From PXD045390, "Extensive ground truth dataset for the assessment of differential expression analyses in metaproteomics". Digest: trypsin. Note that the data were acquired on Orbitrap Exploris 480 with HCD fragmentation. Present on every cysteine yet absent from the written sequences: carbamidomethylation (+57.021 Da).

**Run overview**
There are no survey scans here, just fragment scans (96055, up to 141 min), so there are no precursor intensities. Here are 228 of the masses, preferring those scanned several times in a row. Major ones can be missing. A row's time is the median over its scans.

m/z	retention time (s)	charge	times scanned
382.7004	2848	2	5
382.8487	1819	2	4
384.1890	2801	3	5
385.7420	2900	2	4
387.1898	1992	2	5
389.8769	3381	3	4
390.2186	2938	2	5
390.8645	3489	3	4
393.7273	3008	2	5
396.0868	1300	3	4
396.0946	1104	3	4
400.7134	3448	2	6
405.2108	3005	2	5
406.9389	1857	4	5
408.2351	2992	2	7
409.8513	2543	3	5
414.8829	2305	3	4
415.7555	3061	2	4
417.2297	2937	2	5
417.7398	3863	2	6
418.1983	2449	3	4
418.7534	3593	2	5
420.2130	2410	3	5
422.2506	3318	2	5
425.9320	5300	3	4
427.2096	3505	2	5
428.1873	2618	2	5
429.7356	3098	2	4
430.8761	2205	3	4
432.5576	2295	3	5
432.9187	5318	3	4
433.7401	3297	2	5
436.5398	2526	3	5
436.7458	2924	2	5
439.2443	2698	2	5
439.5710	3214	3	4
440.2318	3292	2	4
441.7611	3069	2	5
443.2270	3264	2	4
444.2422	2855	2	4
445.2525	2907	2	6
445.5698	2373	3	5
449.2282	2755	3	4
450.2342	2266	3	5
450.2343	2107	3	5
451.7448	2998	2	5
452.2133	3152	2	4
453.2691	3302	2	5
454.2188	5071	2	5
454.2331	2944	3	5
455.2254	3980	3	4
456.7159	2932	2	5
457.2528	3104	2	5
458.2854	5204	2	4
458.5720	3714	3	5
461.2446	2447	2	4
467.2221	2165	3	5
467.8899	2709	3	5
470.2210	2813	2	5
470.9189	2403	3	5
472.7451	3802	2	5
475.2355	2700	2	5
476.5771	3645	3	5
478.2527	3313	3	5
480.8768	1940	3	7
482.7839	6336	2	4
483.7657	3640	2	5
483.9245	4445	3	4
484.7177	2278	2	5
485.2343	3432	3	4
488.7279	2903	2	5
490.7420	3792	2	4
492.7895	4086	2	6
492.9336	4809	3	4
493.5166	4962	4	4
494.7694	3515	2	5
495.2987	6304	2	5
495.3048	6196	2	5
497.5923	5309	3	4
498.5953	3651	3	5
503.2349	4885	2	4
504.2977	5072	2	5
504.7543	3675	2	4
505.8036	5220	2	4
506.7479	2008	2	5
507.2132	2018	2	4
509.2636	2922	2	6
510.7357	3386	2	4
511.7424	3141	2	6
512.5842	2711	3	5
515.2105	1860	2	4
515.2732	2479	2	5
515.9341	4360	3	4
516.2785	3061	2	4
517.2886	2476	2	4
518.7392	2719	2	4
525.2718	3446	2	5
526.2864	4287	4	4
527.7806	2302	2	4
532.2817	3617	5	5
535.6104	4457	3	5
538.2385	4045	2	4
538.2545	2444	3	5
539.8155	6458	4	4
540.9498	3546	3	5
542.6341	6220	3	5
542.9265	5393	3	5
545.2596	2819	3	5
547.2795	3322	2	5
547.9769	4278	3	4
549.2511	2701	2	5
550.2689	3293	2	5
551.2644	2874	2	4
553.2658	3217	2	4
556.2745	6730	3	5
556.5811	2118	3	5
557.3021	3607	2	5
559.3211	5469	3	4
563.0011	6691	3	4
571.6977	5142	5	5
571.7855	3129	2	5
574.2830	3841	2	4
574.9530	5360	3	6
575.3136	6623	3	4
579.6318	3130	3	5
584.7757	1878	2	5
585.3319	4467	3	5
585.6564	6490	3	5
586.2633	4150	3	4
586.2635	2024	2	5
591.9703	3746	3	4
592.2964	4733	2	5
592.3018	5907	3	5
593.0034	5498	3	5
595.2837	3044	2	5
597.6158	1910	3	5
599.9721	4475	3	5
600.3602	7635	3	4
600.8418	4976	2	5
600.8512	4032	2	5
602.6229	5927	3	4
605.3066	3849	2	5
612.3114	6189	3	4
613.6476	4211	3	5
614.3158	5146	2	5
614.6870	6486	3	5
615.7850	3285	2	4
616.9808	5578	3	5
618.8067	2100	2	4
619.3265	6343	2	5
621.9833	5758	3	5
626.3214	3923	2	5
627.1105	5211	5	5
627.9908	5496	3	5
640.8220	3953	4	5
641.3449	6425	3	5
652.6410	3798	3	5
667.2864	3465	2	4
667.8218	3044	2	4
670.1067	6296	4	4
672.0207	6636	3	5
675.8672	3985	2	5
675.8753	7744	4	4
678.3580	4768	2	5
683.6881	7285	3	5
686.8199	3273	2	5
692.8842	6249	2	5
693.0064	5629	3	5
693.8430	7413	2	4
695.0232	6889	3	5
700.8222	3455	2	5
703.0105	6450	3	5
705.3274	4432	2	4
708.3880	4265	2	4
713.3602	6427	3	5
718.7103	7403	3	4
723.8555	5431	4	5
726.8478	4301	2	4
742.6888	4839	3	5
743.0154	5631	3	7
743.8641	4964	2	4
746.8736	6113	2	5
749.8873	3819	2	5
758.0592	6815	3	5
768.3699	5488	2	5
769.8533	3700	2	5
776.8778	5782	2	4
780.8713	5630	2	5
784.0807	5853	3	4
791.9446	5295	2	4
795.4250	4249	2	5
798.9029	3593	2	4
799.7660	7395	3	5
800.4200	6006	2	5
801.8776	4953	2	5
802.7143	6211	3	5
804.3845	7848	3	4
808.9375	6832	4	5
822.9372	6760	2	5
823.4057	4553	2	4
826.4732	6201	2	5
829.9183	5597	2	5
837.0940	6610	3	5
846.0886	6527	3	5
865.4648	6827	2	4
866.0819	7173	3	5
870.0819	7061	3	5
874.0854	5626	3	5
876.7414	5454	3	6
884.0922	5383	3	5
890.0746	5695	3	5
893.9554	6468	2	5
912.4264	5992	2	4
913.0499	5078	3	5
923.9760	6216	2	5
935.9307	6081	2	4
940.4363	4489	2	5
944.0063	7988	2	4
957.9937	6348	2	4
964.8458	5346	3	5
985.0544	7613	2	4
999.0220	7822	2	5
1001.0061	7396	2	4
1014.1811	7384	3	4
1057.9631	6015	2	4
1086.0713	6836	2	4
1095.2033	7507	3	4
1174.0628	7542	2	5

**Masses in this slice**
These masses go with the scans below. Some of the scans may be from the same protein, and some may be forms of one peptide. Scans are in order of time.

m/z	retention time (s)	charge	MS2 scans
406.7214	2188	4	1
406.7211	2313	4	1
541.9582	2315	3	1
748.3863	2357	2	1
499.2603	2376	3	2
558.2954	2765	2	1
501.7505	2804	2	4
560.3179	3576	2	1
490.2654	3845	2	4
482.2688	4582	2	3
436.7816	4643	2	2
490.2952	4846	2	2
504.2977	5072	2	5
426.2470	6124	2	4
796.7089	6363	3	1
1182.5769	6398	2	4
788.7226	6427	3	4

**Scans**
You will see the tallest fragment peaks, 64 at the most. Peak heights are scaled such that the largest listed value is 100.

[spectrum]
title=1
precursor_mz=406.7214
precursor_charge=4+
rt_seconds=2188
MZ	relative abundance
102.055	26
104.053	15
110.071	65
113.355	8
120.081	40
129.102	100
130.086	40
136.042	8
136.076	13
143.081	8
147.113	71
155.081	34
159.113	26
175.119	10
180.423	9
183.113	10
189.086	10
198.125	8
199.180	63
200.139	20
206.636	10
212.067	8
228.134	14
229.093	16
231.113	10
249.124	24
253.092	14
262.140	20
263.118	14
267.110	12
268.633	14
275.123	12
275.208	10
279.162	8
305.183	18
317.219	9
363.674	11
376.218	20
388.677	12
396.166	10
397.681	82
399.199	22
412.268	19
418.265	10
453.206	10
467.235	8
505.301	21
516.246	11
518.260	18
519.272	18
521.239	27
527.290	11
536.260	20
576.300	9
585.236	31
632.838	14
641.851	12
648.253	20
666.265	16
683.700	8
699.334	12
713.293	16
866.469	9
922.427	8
Match: INNLTEHFKDHKK 99%
Interpreted peaks:
147.11  y1
275.21  y2
412.27  y3
206.64  y3++
527.29  y4
641.85  y10++
228.13  b2
129.10  y1-H2O
130.09  y1-NH3
198.13  y3-NH3++
576.30  y9-H2O++
632.84  y10-H2O++
200.14  a2
102.06  imm E
110.07  imm H
120.08  imm F

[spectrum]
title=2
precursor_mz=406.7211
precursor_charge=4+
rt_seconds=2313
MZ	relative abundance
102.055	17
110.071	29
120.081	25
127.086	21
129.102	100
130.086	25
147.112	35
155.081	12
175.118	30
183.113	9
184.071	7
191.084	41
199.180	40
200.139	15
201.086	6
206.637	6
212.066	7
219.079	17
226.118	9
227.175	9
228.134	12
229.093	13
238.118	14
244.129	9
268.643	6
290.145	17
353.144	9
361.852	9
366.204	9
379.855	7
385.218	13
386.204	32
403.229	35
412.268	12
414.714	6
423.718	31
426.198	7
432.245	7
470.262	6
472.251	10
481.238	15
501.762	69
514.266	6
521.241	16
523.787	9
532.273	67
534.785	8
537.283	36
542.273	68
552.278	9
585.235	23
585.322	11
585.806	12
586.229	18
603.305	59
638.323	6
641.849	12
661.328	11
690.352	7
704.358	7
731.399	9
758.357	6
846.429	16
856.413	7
The same precursor as scan 1, but 2 min later. Shared peaks include that scan's b2, y1, y3, y3++ and y10++.
Match: INNLTEHFKDHKK 99%
Interpreted peaks:
147.11  y1
412.27  y3
206.64  y3++
470.26  y7++
534.79  y8++
641.85  y10++
228.13  b2
129.10  y1-H2O
130.09  y1-NH3
690.35  y11-NH3++
200.14  a2
102.06  imm E
110.07  imm H
120.08  imm F
Likely co-fragmented peptide: M[+15.9949]AGVDKAEIDR (3+), giving y1 175.12, b2 219.08, y2 290.15, y3 403.23, y4 532.27, y5 603.31, y6 731.40, y7 846.43

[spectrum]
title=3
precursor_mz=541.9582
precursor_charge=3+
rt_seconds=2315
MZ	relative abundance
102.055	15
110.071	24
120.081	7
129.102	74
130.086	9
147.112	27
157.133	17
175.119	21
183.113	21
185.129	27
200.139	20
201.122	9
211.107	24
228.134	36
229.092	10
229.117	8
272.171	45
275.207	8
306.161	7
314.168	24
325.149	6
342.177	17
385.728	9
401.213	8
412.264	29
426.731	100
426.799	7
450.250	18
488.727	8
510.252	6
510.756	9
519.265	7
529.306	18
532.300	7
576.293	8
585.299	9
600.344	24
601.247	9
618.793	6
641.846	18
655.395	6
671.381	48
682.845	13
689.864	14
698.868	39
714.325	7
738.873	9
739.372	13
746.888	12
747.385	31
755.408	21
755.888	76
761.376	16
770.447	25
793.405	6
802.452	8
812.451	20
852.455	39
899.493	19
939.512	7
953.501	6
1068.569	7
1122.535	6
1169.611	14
Same neutral mass as scan 2, in a different charge state and at about the same time. Recurring here: scan 2's b2, y1, y3 and y10++.
Match: INNLTEHFKDHKK 99%
Interpreted peaks:
147.11  y1
275.21  y2
412.26  y3
655.40  y5
802.45  y6
939.51  y7
1068.57  y8
1169.61  y9
585.30  y9++
641.85  y10++
698.87  y11++
755.89  y12++
228.13  b2
342.18  b3
739.37  b12++
129.10  y1-H2O
130.09  y1-NH3
576.29  y9-H2O++
689.86  y11-H2O++
746.89  y12-H2O++
747.39  y12-NH3++
211.11  b2-NH3
325.15  b3-NH3
200.14  a2
102.06  imm E
110.07  imm H
120.08  imm F
Likely co-fragmented peptide: LAEVAAKEPR (2+), giving y1 175.12, b2 185.13, y2 272.17, b3 314.17, y3 401.21, y4 529.31, y5 600.34, y6 671.38, y7 770.45, b8 812.45, y8 899.49

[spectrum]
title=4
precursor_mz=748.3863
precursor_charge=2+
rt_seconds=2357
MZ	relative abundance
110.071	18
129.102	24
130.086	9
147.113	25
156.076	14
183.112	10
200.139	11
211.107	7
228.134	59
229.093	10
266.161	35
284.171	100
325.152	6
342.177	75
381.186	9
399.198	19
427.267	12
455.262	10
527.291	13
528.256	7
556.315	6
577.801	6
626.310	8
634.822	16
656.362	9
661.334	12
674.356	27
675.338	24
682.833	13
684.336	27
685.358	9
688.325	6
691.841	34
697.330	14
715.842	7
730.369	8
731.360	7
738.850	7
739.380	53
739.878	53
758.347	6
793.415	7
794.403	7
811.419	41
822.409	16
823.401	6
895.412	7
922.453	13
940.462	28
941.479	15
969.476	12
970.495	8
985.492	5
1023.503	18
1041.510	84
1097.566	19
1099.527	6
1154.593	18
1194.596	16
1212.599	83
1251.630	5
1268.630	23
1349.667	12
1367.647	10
Compared with scan 3, this peptide measures about 128.09 Da lighter. Shared peaks include scan 3's b2, b3 and y1. Shifted by that mass, divided by the ion's charge: that scan's b12++ to 675.34 (b11++ here), y3 to 284.17 (y2 here), y5 to 527.29 (y4 here), y6 to 674.36 (y5 here), y7 to 811.42 (y6 here).
Match: INNLTEHFKDHK 99%
Interpreted peaks:
147.11  y1
284.17  y2
399.20  y3
527.29  y4
674.36  y5
811.42  y6
940.46  y7
1041.51  y8
1154.59  y9
577.80  y9++
1268.63  y10
634.82  y10++
691.84  y11++
228.13  b2
342.18  b3
455.26  b4
822.41  b7
969.48  b8
1097.57  b9
1212.60  b10
1349.67  b11
675.34  b11++
129.10  y1-H2O
130.09  y1-NH3
266.16  y2-H2O
381.19  y3-H2O
793.42  y6-H2O
922.45  y7-H2O
1023.50  y8-H2O
626.31  y10-NH3++
682.83  y11-H2O++
211.11  b2-NH3
325.15  b3-NH3
1194.60  b10-H2O
200.14  a2
427.27  a4
941.48  a8
739.38  parent-H2O++
739.88  parent-NH3++
229.09  internal NN
528.26  internal HFKD
110.07  imm H

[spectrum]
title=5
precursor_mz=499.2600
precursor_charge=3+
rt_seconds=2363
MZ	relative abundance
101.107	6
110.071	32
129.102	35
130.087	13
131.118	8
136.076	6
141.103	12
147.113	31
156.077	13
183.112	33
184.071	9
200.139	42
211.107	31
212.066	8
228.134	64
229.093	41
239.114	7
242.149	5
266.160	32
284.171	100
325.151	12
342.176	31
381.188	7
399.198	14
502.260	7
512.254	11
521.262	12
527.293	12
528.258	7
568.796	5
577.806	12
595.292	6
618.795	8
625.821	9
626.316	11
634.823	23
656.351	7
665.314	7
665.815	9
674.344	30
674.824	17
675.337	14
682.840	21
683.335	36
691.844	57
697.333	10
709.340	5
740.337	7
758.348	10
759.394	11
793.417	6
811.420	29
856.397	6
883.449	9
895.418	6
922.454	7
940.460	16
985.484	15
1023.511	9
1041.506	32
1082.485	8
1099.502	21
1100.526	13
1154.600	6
Same neutral mass as scan 4, in a different charge state and at about the same time. The peaks in common include that scan's y4, y6, y7, y8, y9, y9++, y10++ and y11++.
Match: INNLTEHFKDHK 99%
Interpreted peaks:
147.11  y1
284.17  y2
399.20  y3
527.29  y4
811.42  y6
940.46  y7
1041.51  y8
521.26  y8++
1154.60  y9
577.81  y9++
634.82  y10++
691.84  y11++
228.13  b2
342.18  b3
675.34  b11++
129.10  y1-H2O
130.09  y1-NH3
266.16  y2-H2O
381.19  y3-H2O
656.35  y5-H2O
793.42  y6-H2O
922.45  y7-H2O
1023.51  y8-H2O
512.25  y8-H2O++
568.80  y9-H2O++
625.82  y10-H2O++
626.32  y10-NH3++
682.84  y11-H2O++
683.34  y11-NH3++
211.11  b2-NH3
325.15  b3-NH3
200.14  a2
229.09  internal NN
528.26  internal HFKD
101.11  imm K
110.07  imm H

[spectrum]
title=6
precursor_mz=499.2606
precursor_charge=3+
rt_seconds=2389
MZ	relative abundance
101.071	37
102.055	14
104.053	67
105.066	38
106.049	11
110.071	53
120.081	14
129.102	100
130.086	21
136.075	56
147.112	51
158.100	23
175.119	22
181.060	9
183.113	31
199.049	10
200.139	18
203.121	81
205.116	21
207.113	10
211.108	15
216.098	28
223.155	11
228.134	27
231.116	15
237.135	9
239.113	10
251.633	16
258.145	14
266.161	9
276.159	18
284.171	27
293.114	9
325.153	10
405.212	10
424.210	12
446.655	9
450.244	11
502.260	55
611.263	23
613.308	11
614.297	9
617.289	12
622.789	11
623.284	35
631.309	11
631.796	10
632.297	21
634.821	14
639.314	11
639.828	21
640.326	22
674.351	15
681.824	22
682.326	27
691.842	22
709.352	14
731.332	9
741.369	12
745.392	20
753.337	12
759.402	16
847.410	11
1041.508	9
Same precursor as scan 5 and at about the same time. Shared peaks include that scan's b2, y1, y2, y8, y10++ and y11++.
Match: INNLTEHFKDHK 99%
Interpreted peaks:
147.11  y1
284.17  y2
1041.51  y8
634.82  y10++
691.84  y11++
228.13  b2
129.10  y1-H2O
130.09  y1-NH3
266.16  y2-H2O
211.11  b2-NH3
325.15  b3-NH3
200.14  a2
102.06  imm E
110.07  imm H
120.08  imm F
Likely co-fragmented peptide: VAHAAYQAAGYDEK (3+), giving b5 450.24, y5 611.26, b6 613.31, b7 741.37, y7 753.34

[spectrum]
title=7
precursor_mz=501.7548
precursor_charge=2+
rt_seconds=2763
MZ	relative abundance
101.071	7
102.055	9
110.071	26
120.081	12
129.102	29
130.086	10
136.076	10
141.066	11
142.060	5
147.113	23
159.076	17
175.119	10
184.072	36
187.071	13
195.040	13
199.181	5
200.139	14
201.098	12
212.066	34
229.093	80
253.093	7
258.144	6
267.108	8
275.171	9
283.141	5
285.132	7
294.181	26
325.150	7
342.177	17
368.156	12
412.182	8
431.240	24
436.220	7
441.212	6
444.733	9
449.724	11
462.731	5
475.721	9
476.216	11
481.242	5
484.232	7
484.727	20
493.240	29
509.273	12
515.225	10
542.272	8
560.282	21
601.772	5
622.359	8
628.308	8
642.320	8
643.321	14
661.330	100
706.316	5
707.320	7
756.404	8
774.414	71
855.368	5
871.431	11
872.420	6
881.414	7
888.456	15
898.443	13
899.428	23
Match: NNLTEHFK 99%
Interpreted peaks:
147.11  y1
294.18  y2
431.24  y3
560.28  y4
661.33  y5
774.41  y6
888.46  y7
444.73  y7++
229.09  b2
342.18  b3
129.10  y1-H2O
130.09  y1-NH3
542.27  y4-H2O
643.32  y5-H2O
756.40  y6-H2O
871.43  y7-NH3
436.22  y7-NH3++
212.07  b2-NH3
325.15  b3-NH3
201.10  a2
493.24  parent-NH3++
267.11  internal EH
285.13  internal HF
368.16  internal TEH
481.24  internal LTEH
515.23  internal TEHF
102.06  imm E
110.07  imm H
120.08  imm F

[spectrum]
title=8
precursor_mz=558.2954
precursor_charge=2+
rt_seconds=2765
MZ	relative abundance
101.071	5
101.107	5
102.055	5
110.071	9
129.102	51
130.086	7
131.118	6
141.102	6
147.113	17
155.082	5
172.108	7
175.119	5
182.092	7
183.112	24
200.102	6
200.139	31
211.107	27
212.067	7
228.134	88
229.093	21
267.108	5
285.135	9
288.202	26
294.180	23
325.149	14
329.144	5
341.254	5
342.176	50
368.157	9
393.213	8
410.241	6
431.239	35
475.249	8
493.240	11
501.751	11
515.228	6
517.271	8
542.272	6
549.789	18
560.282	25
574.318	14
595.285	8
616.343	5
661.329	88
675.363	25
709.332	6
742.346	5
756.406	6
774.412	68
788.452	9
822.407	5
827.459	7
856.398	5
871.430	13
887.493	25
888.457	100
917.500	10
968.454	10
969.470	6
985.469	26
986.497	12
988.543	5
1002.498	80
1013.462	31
Against scan 7, the neutral mass is about 113.08 Da heavier. The peaks in common include scan 7's y1, y2, y3, y4, y5, y6 and y7. Moved by the same mass: that scan's b2 to 342.18 (b3 here).
Match: INNLTEHFK 99%
Interpreted peaks:
147.11  y1
294.18  y2
431.24  y3
560.28  y4
661.33  y5
774.41  y6
888.46  y7
1002.50  y8
501.75  y8++
228.13  b2
342.18  b3
822.41  b7
969.47  b8
129.10  y1-H2O
130.09  y1-NH3
542.27  y4-H2O
756.41  y6-H2O
871.43  y7-NH3
985.47  y8-NH3
493.24  y8-NH3++
211.11  b2-NH3
325.15  b3-NH3
200.14  a2
229.09  internal NN
267.11  internal EH
285.14  internal HF
368.16  internal TEH
515.23  internal TEHF
101.11  imm K
102.06  imm E
110.07  imm H
Likely co-fragmented peptide: KVISAVGGDIR (2+), giving y1 175.12, y2 288.20, b3 341.25, y5 517.27, y6 616.34, b9 827.46, y9 887.49

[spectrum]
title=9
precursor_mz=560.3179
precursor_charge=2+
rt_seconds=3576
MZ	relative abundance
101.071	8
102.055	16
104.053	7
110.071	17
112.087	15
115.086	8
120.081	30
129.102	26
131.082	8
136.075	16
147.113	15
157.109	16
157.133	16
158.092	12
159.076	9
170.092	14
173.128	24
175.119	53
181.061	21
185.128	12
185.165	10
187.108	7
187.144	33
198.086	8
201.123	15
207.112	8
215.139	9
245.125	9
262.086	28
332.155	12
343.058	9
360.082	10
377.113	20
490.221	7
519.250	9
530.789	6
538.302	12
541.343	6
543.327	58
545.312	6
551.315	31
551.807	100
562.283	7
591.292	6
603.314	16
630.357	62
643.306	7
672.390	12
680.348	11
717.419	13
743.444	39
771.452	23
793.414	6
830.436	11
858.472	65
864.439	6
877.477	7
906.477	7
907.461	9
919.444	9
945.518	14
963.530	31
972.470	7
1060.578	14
Match: RGLLTMVSSR 99%
Interpreted peaks:
175.12  y1
680.35  y6
793.41  y7
963.53  y9
541.34  b5
672.39  b6
771.45  b7
858.47  b8
945.52  b9
157.11  y1-H2O
158.09  y1-NH3
245.13  y2-NH3
332.16  y3-NH3
551.32  parent-H2O++
551.81  parent-NH3++
104.05  imm M
112.09  imm R-NH3
Likely co-fragmented peptide: NM[+15.9949]DLSPTGIR (2+), giving b2 262.09, b3 377.11, y5 543.33, y6 630.36, y7 743.44

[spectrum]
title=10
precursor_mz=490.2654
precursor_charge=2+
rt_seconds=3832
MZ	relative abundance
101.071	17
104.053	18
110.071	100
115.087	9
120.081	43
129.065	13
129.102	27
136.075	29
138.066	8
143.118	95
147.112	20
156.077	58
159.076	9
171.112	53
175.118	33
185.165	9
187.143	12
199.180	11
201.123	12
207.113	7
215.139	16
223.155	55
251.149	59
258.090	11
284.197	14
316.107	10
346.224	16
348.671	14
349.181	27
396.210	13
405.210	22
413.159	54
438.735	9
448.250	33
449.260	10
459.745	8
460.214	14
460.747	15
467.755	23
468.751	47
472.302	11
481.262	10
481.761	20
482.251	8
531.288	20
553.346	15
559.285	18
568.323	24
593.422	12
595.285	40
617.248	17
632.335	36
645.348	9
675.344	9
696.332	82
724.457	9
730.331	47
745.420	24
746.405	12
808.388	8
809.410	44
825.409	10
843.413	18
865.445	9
Match: GLLTM[+15.9949]VSSR 99%
Interpreted peaks:
175.12  y1
349.18  y3
448.25  y4
595.29  y5
696.33  y6
348.67  y6++
809.41  y7
405.21  y7++
171.11  b2
284.20  b3
531.29  y5-CH4SO
632.34  y6-CH4SO
745.42  y7-CH4SO
396.21  y7-H2O++
143.12  a2
481.26  parent-H2O++
104.05  imm M
Likely co-fragmented peptide: HLLGFPCH (2+), giving y1 156.08, b2 251.15, y2 316.11, y3 413.16, b5 568.32, y5 617.25, y6 730.33, b7 825.41, y7 843.41

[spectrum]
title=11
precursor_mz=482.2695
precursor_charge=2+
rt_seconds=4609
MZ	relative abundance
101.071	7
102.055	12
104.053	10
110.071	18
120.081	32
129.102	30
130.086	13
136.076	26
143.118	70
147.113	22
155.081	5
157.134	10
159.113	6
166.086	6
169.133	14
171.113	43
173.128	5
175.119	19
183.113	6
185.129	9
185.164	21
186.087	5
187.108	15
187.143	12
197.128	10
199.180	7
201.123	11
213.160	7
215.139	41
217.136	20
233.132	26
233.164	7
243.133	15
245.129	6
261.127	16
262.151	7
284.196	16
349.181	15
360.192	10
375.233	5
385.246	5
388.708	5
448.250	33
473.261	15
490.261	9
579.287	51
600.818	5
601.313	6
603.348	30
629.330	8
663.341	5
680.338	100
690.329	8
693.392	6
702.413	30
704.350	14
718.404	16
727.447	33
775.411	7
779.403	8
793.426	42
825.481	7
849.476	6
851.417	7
Compared with scan 10, this peptide measures about 15.99 Da lighter. Recurring here: that scan's b2, b3, y1, y3 and y4. Moved by the same mass: that scan's y5 to 579.29, y6 to 680.34, y7 to 793.43.
Match: GLLTMVSSR 99%
Interpreted peaks:
175.12  y1
262.15  y2
349.18  y3
448.25  y4
579.29  y5
680.34  y6
793.43  y7
171.11  b2
284.20  b3
385.25  b4
775.41  y7-H2O
143.12  a2
473.26  parent-H2O++
159.11  internal VS-CO
187.11  internal VS
187.14  internal LT-CO
197.13  internal LT-H2O
215.14  internal LT
104.05  imm M

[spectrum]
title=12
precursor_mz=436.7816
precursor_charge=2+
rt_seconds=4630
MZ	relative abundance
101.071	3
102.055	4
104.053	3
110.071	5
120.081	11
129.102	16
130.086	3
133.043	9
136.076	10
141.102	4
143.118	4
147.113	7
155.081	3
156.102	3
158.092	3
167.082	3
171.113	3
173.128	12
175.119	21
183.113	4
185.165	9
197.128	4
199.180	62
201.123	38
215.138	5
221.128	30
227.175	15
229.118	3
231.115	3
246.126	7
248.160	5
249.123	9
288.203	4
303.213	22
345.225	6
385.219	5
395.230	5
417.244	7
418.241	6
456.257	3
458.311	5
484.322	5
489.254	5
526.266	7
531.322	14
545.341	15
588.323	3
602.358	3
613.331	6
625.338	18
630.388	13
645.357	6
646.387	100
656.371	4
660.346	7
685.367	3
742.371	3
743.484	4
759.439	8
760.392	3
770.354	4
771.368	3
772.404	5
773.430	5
Match: LITSLGIR 99%
Interpreted peaks:
175.12  y1
288.20  y2
345.23  y3
458.31  y4
545.34  y5
646.39  y6
227.18  b2
158.09  y1-NH3
199.18  a2
Likely co-fragmented peptide: TFVMFTK (2+), giving y1 147.11, y2 248.16, b2 249.12, y3 395.23, y4 526.27, y5 625.34, y6 772.40

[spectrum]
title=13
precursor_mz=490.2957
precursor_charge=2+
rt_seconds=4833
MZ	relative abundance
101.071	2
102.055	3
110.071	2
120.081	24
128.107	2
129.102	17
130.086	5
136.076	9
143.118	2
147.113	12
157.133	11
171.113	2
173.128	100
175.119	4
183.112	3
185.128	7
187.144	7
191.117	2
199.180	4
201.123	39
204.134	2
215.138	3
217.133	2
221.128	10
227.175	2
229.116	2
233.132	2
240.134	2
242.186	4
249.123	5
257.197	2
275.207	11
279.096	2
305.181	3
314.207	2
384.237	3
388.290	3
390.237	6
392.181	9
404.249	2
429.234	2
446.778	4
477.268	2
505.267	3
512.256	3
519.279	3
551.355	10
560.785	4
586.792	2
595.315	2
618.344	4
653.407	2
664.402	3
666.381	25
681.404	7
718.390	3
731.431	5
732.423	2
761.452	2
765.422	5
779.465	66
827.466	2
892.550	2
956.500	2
Match: SLLDYLKK 99%
Interpreted peaks:
147.11  y1
275.21  y2
388.29  y3
551.36  y4
666.38  y5
779.47  y6
390.24  y6++
892.55  y7
446.78  y7++
201.12  b2
314.21  b3
429.23  b4
129.10  y1-H2O
130.09  y1-NH3
257.20  y2-H2O
761.45  y6-H2O
183.11  b2-H2O
173.13  a2
199.18  internal LL-CO
227.18  internal LL
229.12  internal LD
242.19  internal LK
279.10  internal DY
392.18  internal LDY
505.27  internal LLDY
136.08  imm Y

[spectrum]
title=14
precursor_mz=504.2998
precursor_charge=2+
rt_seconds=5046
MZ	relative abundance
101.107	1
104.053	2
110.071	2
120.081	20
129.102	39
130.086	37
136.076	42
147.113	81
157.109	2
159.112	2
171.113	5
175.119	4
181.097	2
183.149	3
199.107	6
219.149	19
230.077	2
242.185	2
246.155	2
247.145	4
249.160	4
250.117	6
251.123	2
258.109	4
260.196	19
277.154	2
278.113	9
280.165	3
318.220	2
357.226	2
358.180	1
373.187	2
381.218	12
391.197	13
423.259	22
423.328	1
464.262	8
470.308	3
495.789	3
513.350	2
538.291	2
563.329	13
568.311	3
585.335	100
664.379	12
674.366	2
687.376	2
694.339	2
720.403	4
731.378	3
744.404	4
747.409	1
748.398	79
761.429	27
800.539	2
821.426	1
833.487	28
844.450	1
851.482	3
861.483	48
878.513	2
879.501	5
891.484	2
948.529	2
Match: RSLLDYLK 99%
Interpreted peaks:
147.11  y1
260.20  y2
423.26  y3
538.29  y4
851.48  y7
357.23  b3
470.31  b4
585.34  b5
748.40  b6
861.48  b7
129.10  y1-H2O
130.09  y1-NH3
242.19  y2-H2O
568.31  b5-NH3
731.38  b6-NH3
844.45  b7-NH3
720.40  a6
833.49  a7
495.79  parent-NH3++
249.16  internal YL-CO
277.15  internal YL
101.11  imm K
136.08  imm Y

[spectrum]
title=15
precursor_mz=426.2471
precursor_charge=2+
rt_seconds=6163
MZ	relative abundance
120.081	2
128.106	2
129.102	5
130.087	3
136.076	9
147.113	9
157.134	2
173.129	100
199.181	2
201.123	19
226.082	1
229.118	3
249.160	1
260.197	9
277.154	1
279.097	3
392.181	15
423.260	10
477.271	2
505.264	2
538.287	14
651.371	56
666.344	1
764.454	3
Compared with scan 13, the neutral mass is about 128.10 Da lighter. Recurring here: that scan's b2 and y1. Shifted by that mass: that scan's y3 to 260.20 (y2 here), y4 to 423.26 (y3 here), y5 to 538.29 (y4 here), y6 to 651.37 (y5 here), y7 to 764.45 (y6 here).
Match: SLLDYLK 99%
Interpreted peaks:
147.11  y1
260.20  y2
423.26  y3
538.29  y4
651.37  y5
764.45  y6
201.12  b2
129.10  y1-H2O
130.09  y1-NH3
173.13  a2
229.12  internal LD
249.16  internal YL-CO
277.15  internal YL
279.10  internal DY
392.18  internal LDY
505.26  internal LLDY
136.08  imm Y

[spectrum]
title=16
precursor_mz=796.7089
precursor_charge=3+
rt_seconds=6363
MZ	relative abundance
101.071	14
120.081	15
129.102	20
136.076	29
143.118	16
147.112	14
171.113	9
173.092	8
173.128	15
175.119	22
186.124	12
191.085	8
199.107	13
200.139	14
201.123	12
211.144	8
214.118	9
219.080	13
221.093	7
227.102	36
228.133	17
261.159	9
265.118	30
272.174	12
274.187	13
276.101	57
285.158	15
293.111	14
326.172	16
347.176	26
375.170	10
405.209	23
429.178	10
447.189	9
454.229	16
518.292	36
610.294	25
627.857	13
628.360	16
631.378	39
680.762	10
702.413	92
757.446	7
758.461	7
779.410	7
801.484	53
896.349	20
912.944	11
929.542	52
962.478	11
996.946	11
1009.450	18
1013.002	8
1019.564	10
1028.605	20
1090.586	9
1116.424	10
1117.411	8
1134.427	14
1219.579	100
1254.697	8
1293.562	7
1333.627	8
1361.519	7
Match: EYATVEGDTGSPEVQVAILTER plus an aluminium ion in place of three protons (+23.958 Da), site not determined 90%
Interpreted peaks:
175.12  y1
405.21  y3
518.29  y4
631.38  y5
702.41  y6
801.48  y7
929.54  y8
1028.61  y9
1254.70  y11
627.86  y11++
912.94  y17++
962.48  y18++
1013.00  y19++
293.11  b2
1134.43  b11
447.19  b4-H2O
1116.42  b11-H2O
265.12  a2
143.12  internal VA-CO
171.11  internal VA
173.09  internal AT
173.13  internal TV-CO
199.11  internal PE-CO
200.14  internal VQ-CO
201.12  internal TV
227.10  internal PE
228.13  internal VQ
326.17  internal PEV
454.23  internal PEVQ
101.07  imm Q
136.08  imm Y
628.36  y11++ isotope

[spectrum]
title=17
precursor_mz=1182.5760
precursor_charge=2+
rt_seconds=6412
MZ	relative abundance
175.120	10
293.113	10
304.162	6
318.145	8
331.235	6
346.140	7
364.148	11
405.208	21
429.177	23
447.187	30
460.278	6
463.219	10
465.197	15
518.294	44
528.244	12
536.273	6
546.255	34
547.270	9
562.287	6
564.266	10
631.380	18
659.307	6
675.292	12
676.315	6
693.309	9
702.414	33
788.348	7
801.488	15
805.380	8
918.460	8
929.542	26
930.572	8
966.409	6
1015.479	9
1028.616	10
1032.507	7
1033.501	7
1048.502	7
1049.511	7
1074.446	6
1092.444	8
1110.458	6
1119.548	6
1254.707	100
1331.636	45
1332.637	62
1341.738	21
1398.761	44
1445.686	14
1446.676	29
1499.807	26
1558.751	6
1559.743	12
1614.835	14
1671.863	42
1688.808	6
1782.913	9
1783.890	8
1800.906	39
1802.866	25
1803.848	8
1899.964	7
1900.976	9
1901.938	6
Against scan 16, this peptide measures about 23.97 Da lighter. The peaks in common include that scan's y3, y4, y5, y6, y7, y8, y9 and y11. Shifted by that mass: that scan's b11 to 1110.46.
Match: EYATVEGDTGSPEVQVAILTER 99%
Interpreted peaks:
175.12  y1
304.16  y2
405.21  y3
518.29  y4
631.38  y5
702.41  y6
801.49  y7
929.54  y8
1028.62  y9
1254.71  y11
1341.74  y12
1398.76  y13
1499.81  y14
1614.84  y15
1671.86  y16
1800.91  y17
1899.96  y18
293.11  b2
364.15  b3
465.20  b4
564.27  b5
693.31  b6
966.41  b9
1110.46  b11
1783.89  y17-NH3
346.14  b3-H2O
447.19  b4-H2O
546.26  b5-H2O
675.29  b6-H2O
1092.44  b11-H2O
536.27  a5
1900.98  y18 isotope

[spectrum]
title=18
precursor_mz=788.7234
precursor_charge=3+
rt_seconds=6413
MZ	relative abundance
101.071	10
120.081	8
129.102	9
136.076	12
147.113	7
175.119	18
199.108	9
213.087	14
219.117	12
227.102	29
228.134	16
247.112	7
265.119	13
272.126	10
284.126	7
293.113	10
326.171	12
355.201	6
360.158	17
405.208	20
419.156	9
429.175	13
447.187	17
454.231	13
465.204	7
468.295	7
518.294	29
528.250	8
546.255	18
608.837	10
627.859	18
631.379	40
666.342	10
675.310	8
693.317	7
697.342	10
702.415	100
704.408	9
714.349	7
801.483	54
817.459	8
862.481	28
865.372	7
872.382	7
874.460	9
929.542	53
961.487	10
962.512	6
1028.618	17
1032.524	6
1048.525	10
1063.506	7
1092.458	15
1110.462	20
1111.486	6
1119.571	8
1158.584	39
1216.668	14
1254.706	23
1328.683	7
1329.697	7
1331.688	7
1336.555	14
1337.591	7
The same neutral mass as scan 17, in a different charge state and at about the same time. Shared peaks include scan 17's y3, y4, y5, y6, y7, y8, y9 and y11.
Match: EYATVEGDTGSPEVQVAILTER 99%
Interpreted peaks:
175.12  y1
405.21  y3
518.29  y4
631.38  y5
702.42  y6
801.48  y7
929.54  y8
1028.62  y9
1254.71  y11
627.86  y11++
293.11  b2
693.32  b6
1110.46  b11
1336.56  b13
447.19  b4-H2O
546.26  b5-H2O
1092.46  b11-H2O
265.12  a2
199.11  internal PE-CO
227.10  internal PE
228.13  internal VQ
326.17  internal PEV
454.23  internal PEVQ
101.07  imm Q
136.08  imm Y

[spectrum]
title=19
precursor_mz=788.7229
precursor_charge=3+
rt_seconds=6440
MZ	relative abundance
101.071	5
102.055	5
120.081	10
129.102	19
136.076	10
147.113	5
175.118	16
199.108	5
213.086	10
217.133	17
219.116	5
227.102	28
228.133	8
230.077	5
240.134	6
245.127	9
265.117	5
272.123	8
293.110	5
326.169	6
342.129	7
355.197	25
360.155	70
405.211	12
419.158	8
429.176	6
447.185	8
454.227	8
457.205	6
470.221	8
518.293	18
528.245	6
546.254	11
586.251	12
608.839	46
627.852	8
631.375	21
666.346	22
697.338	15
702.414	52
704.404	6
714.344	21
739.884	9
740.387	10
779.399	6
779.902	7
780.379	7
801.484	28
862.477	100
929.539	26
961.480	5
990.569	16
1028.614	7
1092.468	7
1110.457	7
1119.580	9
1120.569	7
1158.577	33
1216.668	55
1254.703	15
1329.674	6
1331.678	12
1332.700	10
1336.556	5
The same precursor as scan 18 and at about the same time. The peaks in common include scan 18's y4, y5, y6, y7, y8, y9, y11 and y11++.
Match: EYATVEGDTGSPEVQVAILTER 90%
Interpreted peaks:
175.12  y1
405.21  y3
518.29  y4
631.38  y5
702.41  y6
801.48  y7
929.54  y8
1028.61  y9
1254.70  y11
627.85  y11++
293.11  b2
1110.46  b11
1336.56  b13
447.19  b4-H2O
546.25  b5-H2O
102.06  a1
265.12  a2
326.17  internal PEV
454.23  internal PEVQ
101.07  imm Q
136.08  imm Y

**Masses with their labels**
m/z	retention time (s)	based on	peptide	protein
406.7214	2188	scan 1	INNLTEHFKDHKK	rpsO
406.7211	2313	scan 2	INNLTEHFKDHKK	rpsO
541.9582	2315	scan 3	INNLTEHFKDHKK	rpsO
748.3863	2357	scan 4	INNLTEHFKDHK	rpsO
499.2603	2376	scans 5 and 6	INNLTEHFKDHK	rpsO
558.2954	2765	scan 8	INNLTEHFK	rpsO
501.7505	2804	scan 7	NNLTEHFK	rpsO
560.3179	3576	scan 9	RGLLTMVSSR	rpsO
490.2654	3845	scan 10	GLLTM[+15.9949]VSSR	rpsO
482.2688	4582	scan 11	GLLTMVSSR	rpsO
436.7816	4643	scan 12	LITSLGIR	rpsO
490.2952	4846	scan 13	SLLDYLKK	rpsO
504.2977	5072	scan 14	RSLLDYLK	rpsO
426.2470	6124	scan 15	SLLDYLK	rpsO
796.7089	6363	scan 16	EYATVEGDTGSPEVQVAILTER, carrying an aluminium ion in place of three protons (+23.958 Da) at an undetermined site	rpsO
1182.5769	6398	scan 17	EYATVEGDTGSPEVQVAILTER	rpsO
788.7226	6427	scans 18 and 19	EYATVEGDTGSPEVQVAILTER	rpsO

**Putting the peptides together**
- Scans 1, 2, 3, 4, 5, 6, 7, 8, 9, 10, 11, 12, 13, 14, 15, 16, 17, 18 and 19: 11 peptides of Small ribosomal subunit protein uS15 (rpsO, Q1MN43, Rhizobium johnstonii). These scans cover residues 14-48, 54-72 and 81-88 of its 89 residues.